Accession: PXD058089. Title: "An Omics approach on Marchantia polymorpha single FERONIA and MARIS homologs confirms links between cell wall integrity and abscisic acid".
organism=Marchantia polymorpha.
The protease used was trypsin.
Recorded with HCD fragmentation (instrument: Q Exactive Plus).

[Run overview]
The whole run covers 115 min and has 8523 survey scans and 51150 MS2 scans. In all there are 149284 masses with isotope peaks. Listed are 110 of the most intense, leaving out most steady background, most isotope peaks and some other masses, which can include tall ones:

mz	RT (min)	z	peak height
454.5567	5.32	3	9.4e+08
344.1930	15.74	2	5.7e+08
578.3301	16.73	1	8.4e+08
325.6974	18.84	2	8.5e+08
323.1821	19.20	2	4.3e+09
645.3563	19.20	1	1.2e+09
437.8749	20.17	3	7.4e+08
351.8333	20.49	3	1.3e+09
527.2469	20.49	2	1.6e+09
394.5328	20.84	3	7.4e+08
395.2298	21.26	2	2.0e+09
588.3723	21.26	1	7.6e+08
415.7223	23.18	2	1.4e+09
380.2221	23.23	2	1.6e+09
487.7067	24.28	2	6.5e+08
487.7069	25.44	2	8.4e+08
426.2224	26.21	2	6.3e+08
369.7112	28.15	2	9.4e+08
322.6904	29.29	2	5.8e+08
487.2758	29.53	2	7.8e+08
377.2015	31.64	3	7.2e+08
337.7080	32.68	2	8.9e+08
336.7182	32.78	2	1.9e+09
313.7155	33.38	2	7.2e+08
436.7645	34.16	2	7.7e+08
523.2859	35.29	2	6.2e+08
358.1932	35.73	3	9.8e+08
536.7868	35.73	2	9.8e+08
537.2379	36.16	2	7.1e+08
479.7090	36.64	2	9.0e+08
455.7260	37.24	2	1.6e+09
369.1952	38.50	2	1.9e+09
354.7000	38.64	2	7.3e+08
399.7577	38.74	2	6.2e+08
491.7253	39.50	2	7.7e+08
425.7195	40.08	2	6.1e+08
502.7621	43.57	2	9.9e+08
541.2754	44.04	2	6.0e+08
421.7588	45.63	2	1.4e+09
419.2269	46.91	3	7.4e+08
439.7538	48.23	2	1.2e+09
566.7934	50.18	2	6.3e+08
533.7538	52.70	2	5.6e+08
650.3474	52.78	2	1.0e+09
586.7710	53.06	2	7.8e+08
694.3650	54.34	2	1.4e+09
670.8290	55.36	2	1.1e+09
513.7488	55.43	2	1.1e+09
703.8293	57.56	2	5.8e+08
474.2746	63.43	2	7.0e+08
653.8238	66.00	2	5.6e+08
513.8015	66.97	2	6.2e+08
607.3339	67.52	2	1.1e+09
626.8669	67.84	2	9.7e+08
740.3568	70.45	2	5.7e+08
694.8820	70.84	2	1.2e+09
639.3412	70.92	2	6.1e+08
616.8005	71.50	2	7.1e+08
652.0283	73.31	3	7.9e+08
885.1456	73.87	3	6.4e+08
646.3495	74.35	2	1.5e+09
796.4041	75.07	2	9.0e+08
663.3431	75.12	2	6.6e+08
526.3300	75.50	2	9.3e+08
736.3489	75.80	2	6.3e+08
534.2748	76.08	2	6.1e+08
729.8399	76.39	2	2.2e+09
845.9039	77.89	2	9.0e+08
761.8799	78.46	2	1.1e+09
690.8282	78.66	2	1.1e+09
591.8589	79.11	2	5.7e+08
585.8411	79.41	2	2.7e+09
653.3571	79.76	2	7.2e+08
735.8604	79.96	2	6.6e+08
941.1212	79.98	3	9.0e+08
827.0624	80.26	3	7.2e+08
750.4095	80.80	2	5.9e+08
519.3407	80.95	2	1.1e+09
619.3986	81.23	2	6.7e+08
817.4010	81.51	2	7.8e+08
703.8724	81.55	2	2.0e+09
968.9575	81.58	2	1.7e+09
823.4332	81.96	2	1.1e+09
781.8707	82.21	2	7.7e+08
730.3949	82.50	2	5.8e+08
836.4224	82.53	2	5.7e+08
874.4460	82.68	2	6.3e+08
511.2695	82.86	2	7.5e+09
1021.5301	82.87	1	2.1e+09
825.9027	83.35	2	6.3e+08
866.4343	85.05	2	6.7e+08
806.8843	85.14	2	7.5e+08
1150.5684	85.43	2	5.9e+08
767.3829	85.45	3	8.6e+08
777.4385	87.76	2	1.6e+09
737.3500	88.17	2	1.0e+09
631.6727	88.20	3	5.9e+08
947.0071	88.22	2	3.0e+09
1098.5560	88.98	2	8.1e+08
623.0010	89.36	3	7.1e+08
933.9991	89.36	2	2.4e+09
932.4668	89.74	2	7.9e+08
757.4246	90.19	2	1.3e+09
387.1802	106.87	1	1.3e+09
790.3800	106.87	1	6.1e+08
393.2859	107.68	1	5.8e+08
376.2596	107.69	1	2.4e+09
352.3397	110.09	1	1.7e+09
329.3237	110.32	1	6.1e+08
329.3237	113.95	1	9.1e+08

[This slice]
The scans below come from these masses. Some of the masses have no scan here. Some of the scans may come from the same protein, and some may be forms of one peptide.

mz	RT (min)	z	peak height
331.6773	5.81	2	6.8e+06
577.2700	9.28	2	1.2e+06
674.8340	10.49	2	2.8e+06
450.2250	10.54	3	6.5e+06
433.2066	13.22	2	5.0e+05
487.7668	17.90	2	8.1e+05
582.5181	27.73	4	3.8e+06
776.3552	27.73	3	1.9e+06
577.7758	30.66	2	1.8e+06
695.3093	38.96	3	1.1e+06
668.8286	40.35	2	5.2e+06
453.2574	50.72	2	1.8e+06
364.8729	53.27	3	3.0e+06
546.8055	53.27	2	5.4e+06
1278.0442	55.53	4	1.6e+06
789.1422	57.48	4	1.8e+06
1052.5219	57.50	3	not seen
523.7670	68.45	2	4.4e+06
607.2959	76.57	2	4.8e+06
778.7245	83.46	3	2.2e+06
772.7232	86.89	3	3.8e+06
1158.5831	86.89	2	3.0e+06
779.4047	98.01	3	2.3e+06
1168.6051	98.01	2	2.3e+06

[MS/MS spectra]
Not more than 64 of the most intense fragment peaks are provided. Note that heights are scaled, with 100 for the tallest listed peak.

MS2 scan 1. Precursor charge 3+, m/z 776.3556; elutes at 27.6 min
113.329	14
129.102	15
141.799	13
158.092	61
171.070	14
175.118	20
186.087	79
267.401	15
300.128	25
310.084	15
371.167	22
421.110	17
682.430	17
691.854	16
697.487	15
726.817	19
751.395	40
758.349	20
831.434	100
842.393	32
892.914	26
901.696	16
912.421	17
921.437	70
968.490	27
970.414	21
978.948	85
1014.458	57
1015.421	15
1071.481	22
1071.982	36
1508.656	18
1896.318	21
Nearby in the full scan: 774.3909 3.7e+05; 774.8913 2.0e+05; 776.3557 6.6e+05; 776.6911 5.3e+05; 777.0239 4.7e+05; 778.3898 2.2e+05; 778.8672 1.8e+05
Putative peptide: NANADGTEGDTAELHPASESGKR
Est. probability: 90%
Competing matches: none
From: Uncharacterized protein (AXG93_2265s1120, A0A176WDM4)
Fragment assignments:
y8	831.434
y19(2+)	978.948
b2	186.087
y18(2+)	921.437
a2	158.092
y20(2+)	1014.458
y21(2+) 13C	1071.982
y16(2+)	842.393
y9	968.490
y17(2+)	892.914
b3	300.128
b4	371.167
y21(2+)	1071.481
y1	175.118
y18-H2O(2+)	912.421
y13(2+)	691.854

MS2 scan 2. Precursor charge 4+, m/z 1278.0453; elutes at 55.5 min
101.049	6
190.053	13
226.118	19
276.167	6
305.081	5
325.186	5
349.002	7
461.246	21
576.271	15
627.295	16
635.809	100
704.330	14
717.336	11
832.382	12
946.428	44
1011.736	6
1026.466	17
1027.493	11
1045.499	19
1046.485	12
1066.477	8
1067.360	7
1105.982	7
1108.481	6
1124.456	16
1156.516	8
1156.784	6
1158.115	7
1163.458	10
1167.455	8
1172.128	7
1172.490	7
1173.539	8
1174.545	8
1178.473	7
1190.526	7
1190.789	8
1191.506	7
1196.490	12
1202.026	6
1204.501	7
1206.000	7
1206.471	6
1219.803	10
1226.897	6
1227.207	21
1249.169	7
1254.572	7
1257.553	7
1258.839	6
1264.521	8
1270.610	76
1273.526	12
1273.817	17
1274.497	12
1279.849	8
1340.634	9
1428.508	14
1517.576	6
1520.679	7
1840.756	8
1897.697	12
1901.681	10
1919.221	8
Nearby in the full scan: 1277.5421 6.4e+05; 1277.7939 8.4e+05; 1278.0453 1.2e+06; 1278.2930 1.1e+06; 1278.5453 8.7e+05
Putative peptide: unknown

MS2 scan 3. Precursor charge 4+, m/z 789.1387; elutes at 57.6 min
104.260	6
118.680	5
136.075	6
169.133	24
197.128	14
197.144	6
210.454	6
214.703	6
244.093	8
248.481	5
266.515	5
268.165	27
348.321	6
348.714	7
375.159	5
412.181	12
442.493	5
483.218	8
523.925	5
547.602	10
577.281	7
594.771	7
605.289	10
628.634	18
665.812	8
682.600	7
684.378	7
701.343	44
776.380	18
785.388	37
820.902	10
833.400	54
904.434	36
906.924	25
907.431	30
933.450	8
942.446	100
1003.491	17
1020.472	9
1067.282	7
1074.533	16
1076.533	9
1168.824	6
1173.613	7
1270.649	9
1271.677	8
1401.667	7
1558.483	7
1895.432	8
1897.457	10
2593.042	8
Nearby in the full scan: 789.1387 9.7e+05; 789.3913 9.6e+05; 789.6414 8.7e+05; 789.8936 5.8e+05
Putative peptide: KDEQPVEGHPAAAAPAAGDAPVAVAGGAATAEEK
Est. probability: 90%
Competing matches: none
From: Uncharacterized protein (AXG93_2265s1120, A0A176WDM4)
Fragment assignments:
b20(2+)	942.446
y9	833.400
b14(2+)	701.343
b16(2+)	785.388
y10	904.434
b19(2+) 13C	907.431
int. APV	268.165
b19(2+)	906.924
int. PV-CO	169.133
b20(3+)	628.634
y8	776.380
y11	1003.491
y12	1074.533
int. PV	197.128
int. PAAGD	412.181
b17(2+)	820.902
b17(3+)	547.602
y14	1270.649
b9	1020.472
int. AGD	244.093
b20-H2O(2+)	933.450
b4-H2O	483.218
b13(2+)	665.812
b14	1401.667
y13	1173.613
y5	577.281
b16(3+)	523.925

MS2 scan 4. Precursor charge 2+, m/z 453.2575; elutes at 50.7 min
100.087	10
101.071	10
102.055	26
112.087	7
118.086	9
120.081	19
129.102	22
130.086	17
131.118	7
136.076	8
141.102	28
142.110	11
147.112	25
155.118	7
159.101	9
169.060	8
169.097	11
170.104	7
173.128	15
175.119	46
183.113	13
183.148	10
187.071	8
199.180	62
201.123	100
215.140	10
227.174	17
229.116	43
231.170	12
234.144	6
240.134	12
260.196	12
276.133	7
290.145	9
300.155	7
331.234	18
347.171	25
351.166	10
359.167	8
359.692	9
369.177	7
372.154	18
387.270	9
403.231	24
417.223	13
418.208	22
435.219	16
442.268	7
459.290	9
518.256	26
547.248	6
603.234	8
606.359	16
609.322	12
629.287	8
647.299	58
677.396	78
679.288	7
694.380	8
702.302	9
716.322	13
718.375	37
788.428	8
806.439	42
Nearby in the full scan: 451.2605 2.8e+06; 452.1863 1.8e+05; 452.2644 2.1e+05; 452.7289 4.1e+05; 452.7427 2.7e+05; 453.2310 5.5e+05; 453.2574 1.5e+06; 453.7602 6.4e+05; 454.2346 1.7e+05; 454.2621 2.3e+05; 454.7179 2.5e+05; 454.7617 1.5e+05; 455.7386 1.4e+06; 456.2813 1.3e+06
Putative peptide: VEAFQALK
Est. probability: 99%
Competing matches: none
From: DUF4042 domain-containing protein (Mp_1g07480, A0AAF6AMK6)
Fragment assignments:
a2	201.123
y6	677.396
b2	229.116
y7	806.439
E immonium	102.055
int. AFQ	347.171
y1	147.112
y1-H2O	129.102
int. AFQA	418.208
F immonium	120.081
y3	331.234
y1-NH3	130.086
y5	606.359
y2	260.196
Q immonium	101.071
y4	459.290
y7-H2O	788.428
b6-NH3	629.287
y4-NH3	442.268
b3	300.155

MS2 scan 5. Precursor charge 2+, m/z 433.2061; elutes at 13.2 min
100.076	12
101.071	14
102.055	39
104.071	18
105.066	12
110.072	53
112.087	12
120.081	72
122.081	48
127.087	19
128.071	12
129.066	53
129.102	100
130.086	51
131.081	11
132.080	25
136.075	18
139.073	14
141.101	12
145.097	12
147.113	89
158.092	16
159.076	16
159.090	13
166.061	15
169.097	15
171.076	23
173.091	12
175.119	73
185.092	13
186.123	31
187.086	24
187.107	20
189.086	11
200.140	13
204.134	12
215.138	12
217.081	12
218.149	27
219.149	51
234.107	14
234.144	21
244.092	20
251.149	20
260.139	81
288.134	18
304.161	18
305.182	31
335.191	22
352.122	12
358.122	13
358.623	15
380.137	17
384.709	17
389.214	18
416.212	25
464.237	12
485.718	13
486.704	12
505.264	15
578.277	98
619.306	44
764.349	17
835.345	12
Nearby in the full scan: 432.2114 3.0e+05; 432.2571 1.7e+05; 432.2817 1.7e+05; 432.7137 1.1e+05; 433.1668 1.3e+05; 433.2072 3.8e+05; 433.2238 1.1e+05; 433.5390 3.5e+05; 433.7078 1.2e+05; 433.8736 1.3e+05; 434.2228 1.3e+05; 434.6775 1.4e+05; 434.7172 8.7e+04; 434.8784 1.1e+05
Putative peptide: TWNETSK
Est. probability: 99%
Competing matches: none
From: C-terminal of Roc (COR) domain-containing protein (AXG93_1707s1000, A0A176W3E9)
Fragment assignments:
y1-H2O	129.102
y5	578.277
y1	147.113
a2	260.139
y1-NH3	130.086
E immonium	102.055
y3	335.191
y2	234.144
b2	288.134
y6	764.349
W immonium	159.090
y4	464.237

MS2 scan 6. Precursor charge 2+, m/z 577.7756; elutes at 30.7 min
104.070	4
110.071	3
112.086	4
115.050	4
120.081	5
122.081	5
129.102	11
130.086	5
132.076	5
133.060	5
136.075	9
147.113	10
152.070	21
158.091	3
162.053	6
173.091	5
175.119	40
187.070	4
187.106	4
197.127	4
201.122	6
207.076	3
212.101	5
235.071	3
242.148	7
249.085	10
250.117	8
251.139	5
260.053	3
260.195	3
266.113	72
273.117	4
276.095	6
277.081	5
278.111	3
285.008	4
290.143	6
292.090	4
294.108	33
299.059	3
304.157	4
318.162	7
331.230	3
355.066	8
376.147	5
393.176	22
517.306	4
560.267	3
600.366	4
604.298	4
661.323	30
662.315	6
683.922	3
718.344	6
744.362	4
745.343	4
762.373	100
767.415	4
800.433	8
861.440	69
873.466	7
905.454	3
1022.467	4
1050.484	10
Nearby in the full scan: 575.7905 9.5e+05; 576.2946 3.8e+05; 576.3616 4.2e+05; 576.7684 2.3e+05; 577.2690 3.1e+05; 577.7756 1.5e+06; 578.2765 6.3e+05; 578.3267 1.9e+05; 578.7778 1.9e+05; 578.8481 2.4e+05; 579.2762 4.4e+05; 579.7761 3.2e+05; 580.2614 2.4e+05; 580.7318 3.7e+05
Putative peptide: not identified

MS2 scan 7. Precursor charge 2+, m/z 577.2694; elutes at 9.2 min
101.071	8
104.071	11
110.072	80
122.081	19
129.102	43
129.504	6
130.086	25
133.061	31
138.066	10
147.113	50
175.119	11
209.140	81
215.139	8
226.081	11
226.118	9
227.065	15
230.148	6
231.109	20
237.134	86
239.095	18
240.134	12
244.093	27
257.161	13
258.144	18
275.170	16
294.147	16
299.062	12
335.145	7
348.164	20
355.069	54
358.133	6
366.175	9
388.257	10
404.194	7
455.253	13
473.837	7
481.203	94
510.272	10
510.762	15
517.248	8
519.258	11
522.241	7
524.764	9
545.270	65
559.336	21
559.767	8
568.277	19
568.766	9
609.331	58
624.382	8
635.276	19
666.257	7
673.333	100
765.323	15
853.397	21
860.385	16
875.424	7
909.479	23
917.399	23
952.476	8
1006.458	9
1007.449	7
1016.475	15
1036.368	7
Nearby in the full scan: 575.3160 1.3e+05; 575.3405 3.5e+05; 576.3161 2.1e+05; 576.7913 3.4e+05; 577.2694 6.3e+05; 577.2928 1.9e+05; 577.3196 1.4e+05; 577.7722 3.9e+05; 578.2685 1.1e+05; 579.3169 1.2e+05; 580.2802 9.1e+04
Putative peptide: HVEDPGPQM[Oxidation]K
Est. probability: 99%
Competing matches: none
From: Uncharacterized protein (AXG93_2265s1120, A0A176WDM4)
Fragment assignments:
y6	673.333
b4	481.203
b2	237.134
a2	209.140
H immonium	110.072
prec-CH4SO(2+)	545.270
y6-CH4SO	609.331
y1	147.113
y1-H2O	129.102
y1-NH3	130.086
y8	917.399
y8-CH4SO	853.397
b3-H2O	348.164
b6	635.276
b8	860.385
y2	294.147
y9	1016.475
y4	519.258
int. PQ	226.118
b3	366.175
y9-CH4SO	952.476
Q immonium	101.071
y3-H2O	404.194
y2-CH4SO	230.148
Likely also present: DQNGNHVIQK (2+), giving b2 244.093, y2 275.170, b3 358.133, y3 388.257, y5 624.382, b6 666.257, b7 765.323

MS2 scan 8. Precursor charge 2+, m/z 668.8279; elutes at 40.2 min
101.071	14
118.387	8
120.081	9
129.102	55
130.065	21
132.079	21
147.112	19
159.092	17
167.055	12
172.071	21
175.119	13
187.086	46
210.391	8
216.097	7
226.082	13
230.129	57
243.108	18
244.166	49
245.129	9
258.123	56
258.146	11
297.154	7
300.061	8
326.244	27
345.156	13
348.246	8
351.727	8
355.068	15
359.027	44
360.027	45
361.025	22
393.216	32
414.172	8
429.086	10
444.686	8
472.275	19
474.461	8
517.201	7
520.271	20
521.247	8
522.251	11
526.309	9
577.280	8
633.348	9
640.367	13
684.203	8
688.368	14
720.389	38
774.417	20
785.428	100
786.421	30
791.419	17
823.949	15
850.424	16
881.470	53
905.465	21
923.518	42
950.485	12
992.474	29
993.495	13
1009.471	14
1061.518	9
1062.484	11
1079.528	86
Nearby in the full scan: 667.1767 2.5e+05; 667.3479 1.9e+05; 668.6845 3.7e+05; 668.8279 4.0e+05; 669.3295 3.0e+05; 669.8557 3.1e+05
Putative peptide: AWSSNASLNTSAK
Est. probability: 99%
Competing matches: none
From: E2 ubiquitin-conjugating enzyme (AXG93_1593s1180, A0A176WM85)
Fragment assignments:
y11	1079.528
a2	230.129
b2	258.123
y1-H2O	129.102
y7	720.389
y9	905.465
y5	520.271
y1	147.112
y8	791.419
W immonium	159.092
b3	345.156
y6	633.348
y11-H2O	1061.518
b4-H2O	414.172

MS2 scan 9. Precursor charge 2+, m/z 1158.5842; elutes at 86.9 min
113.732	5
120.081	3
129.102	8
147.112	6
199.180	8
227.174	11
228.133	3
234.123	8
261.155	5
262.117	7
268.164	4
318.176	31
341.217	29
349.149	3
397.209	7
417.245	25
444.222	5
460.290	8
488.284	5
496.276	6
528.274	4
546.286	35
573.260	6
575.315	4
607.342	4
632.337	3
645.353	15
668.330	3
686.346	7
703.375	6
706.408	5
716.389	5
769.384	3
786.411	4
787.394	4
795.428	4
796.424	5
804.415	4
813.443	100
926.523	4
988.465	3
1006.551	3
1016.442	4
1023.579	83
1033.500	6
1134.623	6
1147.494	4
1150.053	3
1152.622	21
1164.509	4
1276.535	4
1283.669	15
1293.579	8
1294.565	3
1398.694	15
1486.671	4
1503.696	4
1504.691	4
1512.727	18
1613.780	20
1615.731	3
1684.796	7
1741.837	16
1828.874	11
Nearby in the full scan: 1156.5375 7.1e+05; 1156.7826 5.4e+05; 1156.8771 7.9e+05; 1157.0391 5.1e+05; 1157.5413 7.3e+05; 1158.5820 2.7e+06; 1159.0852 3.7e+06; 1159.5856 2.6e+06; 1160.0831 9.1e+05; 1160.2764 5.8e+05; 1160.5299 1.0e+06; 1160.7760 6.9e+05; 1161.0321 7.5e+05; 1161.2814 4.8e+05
Putative peptide: LLNFSGATNDMEPLPAVEVGNK
Est. probability: 99%
Competing matches: none
From: Uncharacterized protein (AXG93_2265s1120, A0A176WDM4)
Fragment assignments:
y8	813.443
y10	1023.579
y5	546.286
y3	318.176
b3	341.217
y4	417.245
y11	1152.622
y15	1613.780
y14	1512.727
y17	1741.837
y6	645.353
y12	1283.669
y13	1398.694
b2	227.174
y18	1828.874
b12	1293.579
a4	460.290
int. NF-CO	234.123
a2	199.180
y1-H2O	129.102
b7-NH3	686.346
int. NF	262.117
int. PAVE	397.209
y16	1684.796
int. PAVEV	496.276
y1	147.112
b10	1033.500
y11-H2O	1134.623
b7	703.375
y8-NH3	796.424
b4	488.284
y2	261.155
y7	716.389
y9	926.523
int. PLPAVE	607.342
b12-NH3	1276.535
y8-H2O	795.428
b14-NH3	1486.671
b8-H2O	786.411
b8-NH3	787.394
b5	575.315
int. PAV	268.164
b14 13C	1504.691
b11-NH3	1147.494
b8	804.415
y5-H2O	528.274
b14	1503.696
int. LN	228.133
F immonium	120.081
int. NFS	349.149
y10-NH3	1006.551
prec-NH3(2+)	1150.053
y19(2+)	988.465
b6	632.337

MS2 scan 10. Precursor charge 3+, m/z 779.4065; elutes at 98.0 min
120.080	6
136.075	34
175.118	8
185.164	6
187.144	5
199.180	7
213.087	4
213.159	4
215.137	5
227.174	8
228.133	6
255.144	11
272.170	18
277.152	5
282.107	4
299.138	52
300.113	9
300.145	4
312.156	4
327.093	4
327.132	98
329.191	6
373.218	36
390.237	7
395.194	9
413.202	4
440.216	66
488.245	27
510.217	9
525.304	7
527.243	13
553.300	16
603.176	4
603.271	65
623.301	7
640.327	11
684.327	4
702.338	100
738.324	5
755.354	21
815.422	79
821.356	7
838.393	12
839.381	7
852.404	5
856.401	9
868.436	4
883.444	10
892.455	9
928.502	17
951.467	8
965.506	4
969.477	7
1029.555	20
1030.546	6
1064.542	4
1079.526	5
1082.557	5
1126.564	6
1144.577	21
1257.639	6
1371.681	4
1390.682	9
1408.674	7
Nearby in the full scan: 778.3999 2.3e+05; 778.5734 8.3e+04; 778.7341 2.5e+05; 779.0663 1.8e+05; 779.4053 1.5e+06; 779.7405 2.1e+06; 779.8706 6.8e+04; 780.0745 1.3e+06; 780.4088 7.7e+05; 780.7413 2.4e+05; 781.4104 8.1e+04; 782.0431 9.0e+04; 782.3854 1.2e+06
Putative peptide: YYILPDSLNLDTLLVDDTPR
Est. probability: 99%
Competing matches: none
From: Small nuclear ribonucleoprotein Sm D1 (AXG93_1052s1160, A0A176VV48)
Fragment assignments:
y6	702.338
b2	327.132
y7	815.422
b3	440.216
y5	603.271
a2	299.138
y3	373.218
Y immonium	136.075
y4	488.245
y10	1144.577
y9	1029.555
y2	272.170
y8	928.502
b4	553.300
int. PDSLN	527.243
int. PDSLNL	640.327
y2-NH3	255.144
y16-H2O(2+)	883.444
y16(2+)	892.455
b12-H2O	1390.682
int. IL	227.174
y1	175.118
int. IL-CO	199.180
int. YIL	390.237
a4	525.304
int. LV-CO	185.164
int. LN	228.133
y10-H2O	1126.564
int. YI	277.152
b7	852.404
b9	1079.526
int. TL-CO	187.144
int. TL	215.137
int. LV	213.159
int. PD	213.087
y6-H2O	684.327
int. LPDS	413.202

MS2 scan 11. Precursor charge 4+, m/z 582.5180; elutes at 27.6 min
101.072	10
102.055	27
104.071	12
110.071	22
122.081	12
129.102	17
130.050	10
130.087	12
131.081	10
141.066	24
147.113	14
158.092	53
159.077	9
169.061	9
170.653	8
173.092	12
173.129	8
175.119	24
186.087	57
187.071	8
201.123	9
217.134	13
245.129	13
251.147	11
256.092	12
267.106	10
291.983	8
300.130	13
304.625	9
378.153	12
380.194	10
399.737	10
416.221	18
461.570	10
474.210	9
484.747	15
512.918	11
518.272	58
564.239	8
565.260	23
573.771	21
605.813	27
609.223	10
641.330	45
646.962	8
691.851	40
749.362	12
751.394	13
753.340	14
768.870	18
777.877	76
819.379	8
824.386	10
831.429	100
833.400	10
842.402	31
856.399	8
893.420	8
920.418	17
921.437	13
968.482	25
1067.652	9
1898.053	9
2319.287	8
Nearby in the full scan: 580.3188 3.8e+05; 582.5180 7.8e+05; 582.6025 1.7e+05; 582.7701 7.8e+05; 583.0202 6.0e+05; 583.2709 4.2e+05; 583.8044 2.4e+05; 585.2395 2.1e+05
The same neutral mass as scan 1, in a different charge state and at about the same time. Shared peaks include that scan's b2, b3, y1, y8, y9, y13(2+), y16(2+) and y18(2+).
Putative peptide: NANADGTEGDTAELHPASESGKR
Est. probability: 99%
Competing matches: none
From: Uncharacterized protein (AXG93_2265s1120, A0A176WDM4)
Fragment assignments:
y8	831.429
y15(2+)	777.877
b2	186.087
a2	158.092
y12(2+)	641.330
y13(2+)	691.851
y16(2+)	842.402
E immonium	102.055
y11(2+)	605.813
y9	968.482
y1	175.119
int. GT-H2O	141.066
H immonium	110.071
y15-H2O(2+)	768.870
y8(2+)	416.221
y9(2+)	484.747
y18(2+)	921.437
b3	300.130
y14(2+)	749.362
int. TA	173.092
y13(3+)	461.570
int. GT-CO	131.081
y16-H2O(2+)	833.400
int. ELH	380.194
b2-NH3	169.061
int. GT	159.077
int. AD	187.071

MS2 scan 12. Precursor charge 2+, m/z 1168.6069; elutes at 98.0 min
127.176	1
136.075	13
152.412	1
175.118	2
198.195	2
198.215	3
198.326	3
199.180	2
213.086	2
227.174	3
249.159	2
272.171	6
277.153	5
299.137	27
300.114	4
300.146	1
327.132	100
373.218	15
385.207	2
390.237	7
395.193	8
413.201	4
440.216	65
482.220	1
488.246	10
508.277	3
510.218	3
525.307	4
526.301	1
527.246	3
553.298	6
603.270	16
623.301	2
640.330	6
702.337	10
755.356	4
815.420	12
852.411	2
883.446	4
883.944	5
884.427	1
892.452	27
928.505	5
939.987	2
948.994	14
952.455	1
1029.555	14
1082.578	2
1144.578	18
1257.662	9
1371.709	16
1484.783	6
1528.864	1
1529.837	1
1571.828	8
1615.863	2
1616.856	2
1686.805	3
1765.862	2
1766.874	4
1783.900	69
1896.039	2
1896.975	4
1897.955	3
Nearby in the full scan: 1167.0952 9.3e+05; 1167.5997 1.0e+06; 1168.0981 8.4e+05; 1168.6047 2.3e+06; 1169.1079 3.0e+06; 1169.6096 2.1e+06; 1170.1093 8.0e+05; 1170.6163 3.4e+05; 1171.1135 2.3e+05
Same neutral mass as scan 10, at another charge and at about the same time. The peaks in common include scan 10's y4, y5, y6, y7, y8, y9, y10 and y16(2+).
Putative peptide: YYILPDSLNLDTLLVDDTPR
Est. probability: 99%
Competing matches: none
From: Small nuclear ribonucleoprotein Sm D1 (AXG93_1052s1160, A0A176VV48)
Fragment assignments:
b2	327.132
y16	1783.900
b3	440.216
y16(2+)	892.452
a2	299.137
y10	1144.578
y12	1371.709
y5	603.270
y3	373.218
y17(2+)	948.994
y9	1029.555
Y immonium	136.075
y7	815.420
y4	488.246
y6	702.337
y11	1257.662
y14	1571.828
int. YIL	390.237
b4	553.298
y2	272.171
int. PDSLNL	640.330
y13	1484.783
y8	928.505
int. YI	277.153
y16-NH3(2+)	883.944
y17	1896.975
int. LPDS	413.201
a4	525.307
y16-H2O(2+)	883.446
y16-NH3	1766.874
int. PDSLN	527.246
int. IL	227.174
int. IL-CO	199.180
int. PD	213.086
b7	852.411
y17-H2O(2+)	939.987
b14-H2O	1616.856
y1	175.118
int. YI-CO	249.159

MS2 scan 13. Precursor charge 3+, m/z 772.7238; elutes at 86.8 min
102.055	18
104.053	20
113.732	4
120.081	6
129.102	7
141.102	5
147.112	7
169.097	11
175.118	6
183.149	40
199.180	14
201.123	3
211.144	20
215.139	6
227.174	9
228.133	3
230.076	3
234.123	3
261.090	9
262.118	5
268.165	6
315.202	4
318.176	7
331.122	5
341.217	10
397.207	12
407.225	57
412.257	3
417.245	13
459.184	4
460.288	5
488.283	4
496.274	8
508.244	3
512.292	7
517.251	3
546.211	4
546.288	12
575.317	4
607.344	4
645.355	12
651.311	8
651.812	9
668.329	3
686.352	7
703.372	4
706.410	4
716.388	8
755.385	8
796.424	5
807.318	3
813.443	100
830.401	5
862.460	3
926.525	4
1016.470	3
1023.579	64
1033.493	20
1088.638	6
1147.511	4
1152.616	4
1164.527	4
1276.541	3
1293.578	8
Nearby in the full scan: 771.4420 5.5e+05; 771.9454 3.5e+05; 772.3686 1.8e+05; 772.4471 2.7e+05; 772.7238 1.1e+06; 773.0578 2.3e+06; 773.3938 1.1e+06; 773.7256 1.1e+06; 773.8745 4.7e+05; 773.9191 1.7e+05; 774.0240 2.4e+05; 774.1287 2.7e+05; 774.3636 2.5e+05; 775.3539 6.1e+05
Same neutral mass as scan 9, in a different charge state and at about the same time. Recurring here: that scan's y4, y5, y6, y7, y8, y9, y10 and y11.
Putative peptide: LLNFSGATNDMEPLPAVEVGNK
Est. probability: 99%
Competing matches: none
From: Uncharacterized protein (AXG93_2265s1120, A0A176WDM4)
Fragment assignments:
y8	813.443
y10	1023.579
y8(2+)	407.225
int. PL-CO	183.149
int. PL	211.144
M immonium	104.053
b10	1033.493
E immonium	102.055
a2	199.180
y4	417.245
y5	546.288
int. PAVE	397.207
y6	645.355
int. PA	169.097
b3	341.217
b2	227.174
int. ME	261.090
y7	716.388
int. PAVEV	496.274
b12	1293.578
y10(2+)	512.292
y3	318.176
b7-NH3	686.352
y1-H2O	129.102
y1	147.112
F immonium	120.081
int. PAV	268.165
int. TND	331.122
int. PA-CO	141.102
int. NF	262.118
y8-NH3	796.424
a4	460.288
b5	575.317
y9	926.525
b11	1164.527
b4	488.283
int. PLPAVE	607.344
b11-NH3	1147.511
b7	703.372
y11	1152.616
int. ND	230.076
int. NF-CO	234.123
b10-NH3	1016.470
int. LN	228.133
b12-NH3	1276.541

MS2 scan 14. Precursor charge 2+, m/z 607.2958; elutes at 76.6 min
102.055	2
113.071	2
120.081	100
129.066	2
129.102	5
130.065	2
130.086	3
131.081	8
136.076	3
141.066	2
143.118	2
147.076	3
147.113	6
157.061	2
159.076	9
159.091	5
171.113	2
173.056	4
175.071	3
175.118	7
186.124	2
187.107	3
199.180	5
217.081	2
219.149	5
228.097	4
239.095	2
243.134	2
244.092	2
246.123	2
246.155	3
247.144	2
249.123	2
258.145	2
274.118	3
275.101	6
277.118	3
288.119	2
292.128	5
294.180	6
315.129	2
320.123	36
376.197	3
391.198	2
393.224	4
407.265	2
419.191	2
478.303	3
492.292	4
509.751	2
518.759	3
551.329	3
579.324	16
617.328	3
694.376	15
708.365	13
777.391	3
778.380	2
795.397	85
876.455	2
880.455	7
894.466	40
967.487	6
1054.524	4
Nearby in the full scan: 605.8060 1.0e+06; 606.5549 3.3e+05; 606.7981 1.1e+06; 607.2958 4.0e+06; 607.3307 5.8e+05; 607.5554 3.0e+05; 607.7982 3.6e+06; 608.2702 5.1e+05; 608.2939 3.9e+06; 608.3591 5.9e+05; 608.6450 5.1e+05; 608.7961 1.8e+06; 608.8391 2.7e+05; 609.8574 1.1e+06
Putative peptide: DGFVSESVFAR
Est. probability: 99%
Competing matches: none
From: C-terminal of Roc (COR) domain-containing protein (AXG93_1707s1000, A0A176W3E9)
Fragment assignments:
F immonium	120.081
y7	795.397
y8	894.466
b3	320.123
y5	579.324
y6	708.365
y1	175.118
a3	292.128
int. FV-CO	219.149
y3	393.224
y4	492.292
b2	173.056
y7-H2O	777.391
int. VS	187.107
y2	246.155
y3-NH3	376.197
b4	419.191
E immonium	102.055
int. SE	217.081
int. FV	247.144
y8-H2O	876.455
a4	391.198

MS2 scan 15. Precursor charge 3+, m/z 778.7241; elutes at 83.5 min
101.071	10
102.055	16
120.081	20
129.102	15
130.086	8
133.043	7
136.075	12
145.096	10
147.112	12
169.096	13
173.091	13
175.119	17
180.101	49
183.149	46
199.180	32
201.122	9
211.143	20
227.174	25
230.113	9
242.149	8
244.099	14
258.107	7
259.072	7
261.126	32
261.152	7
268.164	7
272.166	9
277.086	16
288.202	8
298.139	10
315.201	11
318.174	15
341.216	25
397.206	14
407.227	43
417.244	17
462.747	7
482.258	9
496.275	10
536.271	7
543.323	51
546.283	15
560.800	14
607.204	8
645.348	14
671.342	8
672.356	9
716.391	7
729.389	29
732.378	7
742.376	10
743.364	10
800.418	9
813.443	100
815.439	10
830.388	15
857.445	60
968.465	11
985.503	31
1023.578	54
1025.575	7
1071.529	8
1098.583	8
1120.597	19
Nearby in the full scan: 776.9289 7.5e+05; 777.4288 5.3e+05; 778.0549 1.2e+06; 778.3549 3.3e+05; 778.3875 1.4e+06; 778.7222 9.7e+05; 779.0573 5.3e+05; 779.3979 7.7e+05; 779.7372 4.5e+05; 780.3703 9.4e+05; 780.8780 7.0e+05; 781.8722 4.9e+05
Putative peptide: LLNFSGATNDM[Oxidation]EPLPAVEVGNK at M+2
Est. probability: 98%
Competing matches: none
From: Uncharacterized protein (AXG93_2265s1120, A0A176WDM4)
Fragment assignments:
y8	813.443
y10	1023.578
y8(2+)	407.227
a2	199.180
b2	227.174
b3	341.216
F immonium	120.081
y4	417.244
E immonium	102.055
y5	546.283
y3	318.174
y1-H2O	129.102
y6	645.348
int. PAVE	397.206
y1	147.112
int. PAVEV	496.275
int. GAT	230.113
y1-NH3	130.086
int. PAV	268.164
y2	261.152
y7	716.391

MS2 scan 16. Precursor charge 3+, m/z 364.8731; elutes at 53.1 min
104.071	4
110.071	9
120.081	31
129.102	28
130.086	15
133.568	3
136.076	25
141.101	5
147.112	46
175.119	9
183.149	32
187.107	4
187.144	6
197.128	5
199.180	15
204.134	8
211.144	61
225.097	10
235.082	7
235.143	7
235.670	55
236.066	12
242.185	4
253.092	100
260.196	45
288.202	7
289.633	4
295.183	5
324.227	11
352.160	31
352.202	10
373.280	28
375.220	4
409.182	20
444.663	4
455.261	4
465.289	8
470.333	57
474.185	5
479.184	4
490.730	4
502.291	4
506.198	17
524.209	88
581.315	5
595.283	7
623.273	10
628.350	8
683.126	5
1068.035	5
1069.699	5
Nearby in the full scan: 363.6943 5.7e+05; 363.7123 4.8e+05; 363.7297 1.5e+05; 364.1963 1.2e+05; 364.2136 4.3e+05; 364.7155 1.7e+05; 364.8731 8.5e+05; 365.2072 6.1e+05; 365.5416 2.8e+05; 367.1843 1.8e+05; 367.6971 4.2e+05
Putative peptide: DHVGDVPLIK
Est. probability: 99%
Competing matches: none
From: Uncoupling protein (AXG93_154s1840, A0A176VIK5)
Fragment assignments:
b2	253.092
b5	524.209
int. PL	211.144
y4	470.333
y4(2+)	235.670
y1	147.112
y2	260.196
int. PL-CO	183.149
b3	352.160
y3	373.280
y1-H2O	129.102
b4	409.182
b5-H2O	506.198
y1-NH3	130.086
int. PLI	324.227
a2	225.097
b6	623.273
H immonium	110.071
b2-H2O	235.082
a6	595.283
y3(2+)	187.144
int. VP	197.128
y2-H2O	242.185

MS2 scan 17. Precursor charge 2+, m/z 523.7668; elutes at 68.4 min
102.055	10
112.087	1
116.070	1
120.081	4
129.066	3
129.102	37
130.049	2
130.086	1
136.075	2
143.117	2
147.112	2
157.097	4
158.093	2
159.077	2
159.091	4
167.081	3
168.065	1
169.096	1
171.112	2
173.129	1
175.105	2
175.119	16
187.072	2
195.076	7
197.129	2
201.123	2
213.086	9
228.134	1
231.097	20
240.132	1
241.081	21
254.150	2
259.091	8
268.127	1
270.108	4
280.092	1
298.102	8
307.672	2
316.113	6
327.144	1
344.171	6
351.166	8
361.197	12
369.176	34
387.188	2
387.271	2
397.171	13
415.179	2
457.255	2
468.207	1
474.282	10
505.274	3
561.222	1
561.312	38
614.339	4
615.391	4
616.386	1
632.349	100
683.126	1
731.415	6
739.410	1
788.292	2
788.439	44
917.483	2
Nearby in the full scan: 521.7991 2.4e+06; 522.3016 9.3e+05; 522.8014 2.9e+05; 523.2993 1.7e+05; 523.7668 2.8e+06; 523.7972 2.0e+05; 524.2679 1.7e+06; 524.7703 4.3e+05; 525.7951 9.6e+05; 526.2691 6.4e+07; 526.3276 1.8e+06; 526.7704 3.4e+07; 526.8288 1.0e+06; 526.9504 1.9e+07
Putative peptide: EEGVASLWR
Est. probability: 99%
Competing matches: none
From: Uncoupling protein (AXG93_154s1840, A0A176VIK5)
Fragment assignments:
y5	632.349
y7	788.439
y4	561.312
int. GV-CO	129.102
b2-H2O	241.081
a2	231.097
y1	175.119
b4-H2O	397.171
y2	361.197
y3	474.282
a1	102.055
b2	259.091
b3-H2O	298.102
y6	731.415
y2-NH3	344.171
b3	316.113
y5-H2O	614.339
W immonium	159.091
int. GV	157.097
int. VA	171.112
y1-NH3	158.093
int. VA-CO	143.117
y3-NH3	457.255
y8	917.483
int. SL	201.123
a4	387.188
b4	415.179
int. AS	159.077
y5-H2O(2+)	307.672
int. EG	187.072
b5-H2O	468.207
int. GVA	228.134
R-NH3 immonium	112.087
int. SL-CO	173.129

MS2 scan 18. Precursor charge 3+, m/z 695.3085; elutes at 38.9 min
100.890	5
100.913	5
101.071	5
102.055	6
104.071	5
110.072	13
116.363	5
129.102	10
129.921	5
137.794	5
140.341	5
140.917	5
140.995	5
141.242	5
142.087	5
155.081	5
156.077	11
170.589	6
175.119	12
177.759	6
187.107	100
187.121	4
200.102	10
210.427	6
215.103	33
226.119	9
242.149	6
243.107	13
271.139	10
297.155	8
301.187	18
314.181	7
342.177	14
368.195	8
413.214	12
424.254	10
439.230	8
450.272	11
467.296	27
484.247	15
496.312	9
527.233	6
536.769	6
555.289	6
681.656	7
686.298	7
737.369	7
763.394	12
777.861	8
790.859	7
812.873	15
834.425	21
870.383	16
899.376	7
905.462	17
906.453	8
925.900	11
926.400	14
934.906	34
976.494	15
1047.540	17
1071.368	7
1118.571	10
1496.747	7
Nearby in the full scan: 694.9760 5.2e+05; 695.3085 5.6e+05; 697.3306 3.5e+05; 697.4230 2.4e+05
Putative peptide: DVEDAARPTTQQEDFHSH at M+1
Est. probability: 90%
Competing matches: none
From: RNA helicase (Mp_4g18940, A0AAF6BBE9)
Fragment assignments:
a2	187.107
y16(2+)	934.906
b2	215.103
y15(2+)	870.383
y14(2+)	812.873
y16-NH3(2+)	926.400
H immonium	110.072
y2	243.107
y16-H2O(2+)	925.900
y1	156.077
y4	527.233
E immonium	102.055
Q immonium	101.071

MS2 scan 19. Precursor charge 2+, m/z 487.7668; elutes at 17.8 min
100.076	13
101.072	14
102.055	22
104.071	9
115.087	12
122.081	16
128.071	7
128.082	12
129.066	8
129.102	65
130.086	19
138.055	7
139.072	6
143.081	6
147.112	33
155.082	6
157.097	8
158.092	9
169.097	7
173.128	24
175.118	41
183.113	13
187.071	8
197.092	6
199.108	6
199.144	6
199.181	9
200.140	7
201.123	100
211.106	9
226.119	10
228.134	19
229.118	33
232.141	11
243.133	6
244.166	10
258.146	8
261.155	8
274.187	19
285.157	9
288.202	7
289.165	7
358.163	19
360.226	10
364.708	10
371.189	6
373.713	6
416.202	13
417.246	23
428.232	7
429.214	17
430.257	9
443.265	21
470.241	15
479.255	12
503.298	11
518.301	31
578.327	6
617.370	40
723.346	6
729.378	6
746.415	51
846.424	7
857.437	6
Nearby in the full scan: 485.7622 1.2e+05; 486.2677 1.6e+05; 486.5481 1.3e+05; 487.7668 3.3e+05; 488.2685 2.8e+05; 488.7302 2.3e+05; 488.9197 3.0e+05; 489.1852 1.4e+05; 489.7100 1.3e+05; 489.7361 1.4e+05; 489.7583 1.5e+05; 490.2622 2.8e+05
Putative peptide: DLEVTNKR
Est. probability: 95%
Competing matches: none
From: Serine aminopeptidase S33 domain-containing protein (Mp_6g09710, A0AAF6BQB5)
Fragment assignments:
a2	201.123
y6	746.415
y1	175.118
y5	617.370
b2	229.118
y4	518.301
E immonium	102.055
b3	358.163
prec-NH3(2+)	479.255
y6-H2O(2+)	364.708
y1-NH3	158.092
b2-H2O	211.106
y7(2+)	430.257
y6(2+)	373.713
y6-NH3	729.378

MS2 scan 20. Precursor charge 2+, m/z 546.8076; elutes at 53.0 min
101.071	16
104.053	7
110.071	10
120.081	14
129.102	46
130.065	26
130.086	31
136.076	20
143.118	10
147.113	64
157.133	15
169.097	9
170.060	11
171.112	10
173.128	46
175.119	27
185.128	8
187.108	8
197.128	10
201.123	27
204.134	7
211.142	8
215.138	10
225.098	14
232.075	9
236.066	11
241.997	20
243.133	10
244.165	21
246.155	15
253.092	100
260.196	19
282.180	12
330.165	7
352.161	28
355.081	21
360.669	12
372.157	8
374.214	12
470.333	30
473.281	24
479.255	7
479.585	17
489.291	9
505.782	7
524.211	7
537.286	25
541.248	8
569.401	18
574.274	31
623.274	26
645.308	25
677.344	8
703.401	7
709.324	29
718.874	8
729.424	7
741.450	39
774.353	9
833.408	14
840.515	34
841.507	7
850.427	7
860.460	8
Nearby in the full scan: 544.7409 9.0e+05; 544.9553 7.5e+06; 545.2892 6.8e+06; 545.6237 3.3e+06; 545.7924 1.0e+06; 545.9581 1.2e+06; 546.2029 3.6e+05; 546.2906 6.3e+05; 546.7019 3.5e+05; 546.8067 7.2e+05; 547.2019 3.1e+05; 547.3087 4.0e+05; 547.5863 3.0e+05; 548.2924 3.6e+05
Same neutral mass as scan 16, in a different charge state and at about the same time. The peaks in common include that scan's b2, b3, b5, b6, y1, y2 and y4.
Putative peptide: DHVGDVPLIK
Est. probability: 99%
Competing matches: none
From: Uncoupling protein (AXG93_154s1840, A0A176VIK5)
Fragment assignments:
b2	253.092
y1	147.113
y1-H2O	129.102
y7	741.450
y8	840.515
y1-NH3	130.086
y4	470.333
b3	352.161
b6	623.274
y2	260.196
y5	569.401
a2	225.098
b8	833.408
b7(2+)	360.669
H immonium	110.071
y9(2+)	489.291
b5	524.211

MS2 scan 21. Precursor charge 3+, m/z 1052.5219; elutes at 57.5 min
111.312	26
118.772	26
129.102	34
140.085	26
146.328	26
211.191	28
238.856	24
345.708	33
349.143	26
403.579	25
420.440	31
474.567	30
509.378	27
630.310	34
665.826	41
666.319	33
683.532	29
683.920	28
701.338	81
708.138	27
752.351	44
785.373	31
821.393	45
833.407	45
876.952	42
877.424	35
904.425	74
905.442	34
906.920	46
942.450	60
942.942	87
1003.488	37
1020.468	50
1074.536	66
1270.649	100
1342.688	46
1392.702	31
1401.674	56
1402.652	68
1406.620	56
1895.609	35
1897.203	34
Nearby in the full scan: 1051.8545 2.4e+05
Putative peptide: KDEQPVEGHPAAAAPAAGDAPVAVAGGAATAEEK at M+2
Est. probability: 90%
Competing matches: none
From: Uncharacterized protein (AXG93_2265s1120, A0A176WDM4)
Fragment assignments:
y14	1270.649
b14(2+)	701.338
y10	904.425
y12	1074.536
b20(2+)	942.450
b14	1401.674
b9	1020.468
b19(2+)	906.920
y9	833.407
y20(2+)	876.952
b13(2+)	665.826
y11	1003.488
b12(2+)	630.310
y1-H2O	129.102
b16(2+)	785.373

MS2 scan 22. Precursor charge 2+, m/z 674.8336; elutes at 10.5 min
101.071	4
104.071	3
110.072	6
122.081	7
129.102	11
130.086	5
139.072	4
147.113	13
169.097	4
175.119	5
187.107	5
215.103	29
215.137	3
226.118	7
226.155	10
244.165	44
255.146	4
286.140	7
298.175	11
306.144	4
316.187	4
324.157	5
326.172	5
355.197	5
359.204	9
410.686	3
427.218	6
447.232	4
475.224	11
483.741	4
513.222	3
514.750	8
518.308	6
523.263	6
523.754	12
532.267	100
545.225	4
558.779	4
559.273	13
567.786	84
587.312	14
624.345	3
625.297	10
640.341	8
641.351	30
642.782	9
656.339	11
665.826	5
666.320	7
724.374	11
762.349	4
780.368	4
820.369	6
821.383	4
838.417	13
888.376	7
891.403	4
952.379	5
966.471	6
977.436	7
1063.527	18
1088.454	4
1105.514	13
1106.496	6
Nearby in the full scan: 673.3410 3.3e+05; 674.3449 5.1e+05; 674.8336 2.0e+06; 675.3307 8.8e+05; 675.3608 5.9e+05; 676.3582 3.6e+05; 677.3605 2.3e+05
Putative peptide: VDAPQNHSQQPK
Est. probability: 99%
Competing matches: none
From: RRM domain-containing protein (Mp_4g11450, A0AAF6B8T8)
Fragment assignments:
y9(2+)	532.267
y10(2+)	567.786
y2	244.165
b2	215.103
y9	1063.527
y5	587.312
y10-NH3(2+)	559.273
y7	838.417
y1	147.113
y9-NH3(2+)	523.754
y1-H2O	129.102
y8-NH3(2+)	475.224
y6	724.374
y2-H2O	226.155
b6	625.297
b3	286.140
prec-NH3(2+)	666.320
int. PQ	226.118
b9	977.436
H immonium	110.072
y8	966.471
y9-H2O(2+)	523.263
a2	187.107
prec-H2O(2+)	665.826
y1-NH3	130.086
y3-NH3	355.197
Q immonium	101.071
b7	762.349
y10-H2O(2+)	558.779
int. AP	169.097
y7-NH3	821.383
y8(2+)	483.741

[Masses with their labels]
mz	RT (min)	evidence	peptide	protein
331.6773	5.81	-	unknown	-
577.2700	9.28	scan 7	HVEDPGPQM[Oxidation]K	Uncharacterized protein (A0A176WDM4)
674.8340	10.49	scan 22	VDAPQNHSQQPK	RRM domain-containing protein (A0AAF6B8T8)
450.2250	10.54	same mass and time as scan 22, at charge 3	VDAPQNHSQQPK	RRM domain-containing protein (A0AAF6B8T8)
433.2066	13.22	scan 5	TWNETSK	C-terminal of Roc (COR) domain-containing protein (A0A176W3E9)
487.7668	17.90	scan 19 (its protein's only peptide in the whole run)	DLEVTNKR	Serine aminopeptidase S33 domain-containing protein (A0AAF6BQB5) (rests on one peptide)
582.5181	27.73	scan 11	NANADGTEGDTAELHPASESGKR	Uncharacterized protein (A0A176WDM4)
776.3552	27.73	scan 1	NANADGTEGDTAELHPASESGKR	Uncharacterized protein (A0A176WDM4)
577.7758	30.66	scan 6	unknown	-
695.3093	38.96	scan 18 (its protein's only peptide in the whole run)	DVEDAARPTTQQEDFHSH at M+1	RNA helicase (A0AAF6BBE9) (rests on one peptide)
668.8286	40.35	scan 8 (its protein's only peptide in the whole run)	AWSSNASLNTSAK	E2 ubiquitin-conjugating enzyme (A0A176WM85) (rests on one peptide)
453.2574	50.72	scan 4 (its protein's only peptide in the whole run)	VEAFQALK	DUF4042 domain-containing protein (A0AAF6AMK6) (rests on one peptide)
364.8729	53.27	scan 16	DHVGDVPLIK	Uncoupling protein (A0A176VIK5)
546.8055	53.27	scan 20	DHVGDVPLIK	Uncoupling protein (A0A176VIK5)
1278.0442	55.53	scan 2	unknown	-
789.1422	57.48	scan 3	KDEQPVEGHPAAAAPAAGDAPVAVAGGAATAEEK	Uncharacterized protein (A0A176WDM4)
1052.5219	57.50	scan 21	KDEQPVEGHPAAAAPAAGDAPVAVAGGAATAEEK at M+2	Uncharacterized protein (A0A176WDM4)
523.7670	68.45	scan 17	EEGVASLWR	Uncoupling protein (A0A176VIK5)
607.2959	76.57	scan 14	DGFVSESVFAR	C-terminal of Roc (COR) domain-containing protein (A0A176W3E9)
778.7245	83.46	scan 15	LLNFSGATNDM[Oxidation]EPLPAVEVGNK at M+2	Uncharacterized protein (A0A176WDM4)
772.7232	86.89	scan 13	LLNFSGATNDMEPLPAVEVGNK	Uncharacterized protein (A0A176WDM4)
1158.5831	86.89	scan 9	LLNFSGATNDMEPLPAVEVGNK	Uncharacterized protein (A0A176WDM4)
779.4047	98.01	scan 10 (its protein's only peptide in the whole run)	YYILPDSLNLDTLLVDDTPR	Small nuclear ribonucleoprotein Sm D1 (A0A176VV48) (rests on one peptide)
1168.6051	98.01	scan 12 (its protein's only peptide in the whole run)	YYILPDSLNLDTLLVDDTPR	Small nuclear ribonucleoprotein Sm D1 (A0A176VV48) (rests on one peptide)

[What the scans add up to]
- Scans 1, 3, 7, 9, 11, 13, 15 and 21: 4 peptides of Uncharacterized protein (AXG93_2265s1120, A0A176WDM4). These scans cover residues 41-74, 102-124, 246-255 and 474-495 of its 735 residues.
- Scans 5 and 14: 2 peptides of C-terminal of Roc (COR) domain-containing protein (AXG93_1707s1000, A0A176W3E9). These scans cover residues 148-158 and 243-249 of its 630 residues.
- Scans 16, 17 and 20: 2 peptides of Uncoupling protein (AXG93_154s1840, A0A176VIK5). These scans cover residues 208-216 and 247-256 of its 480 residues.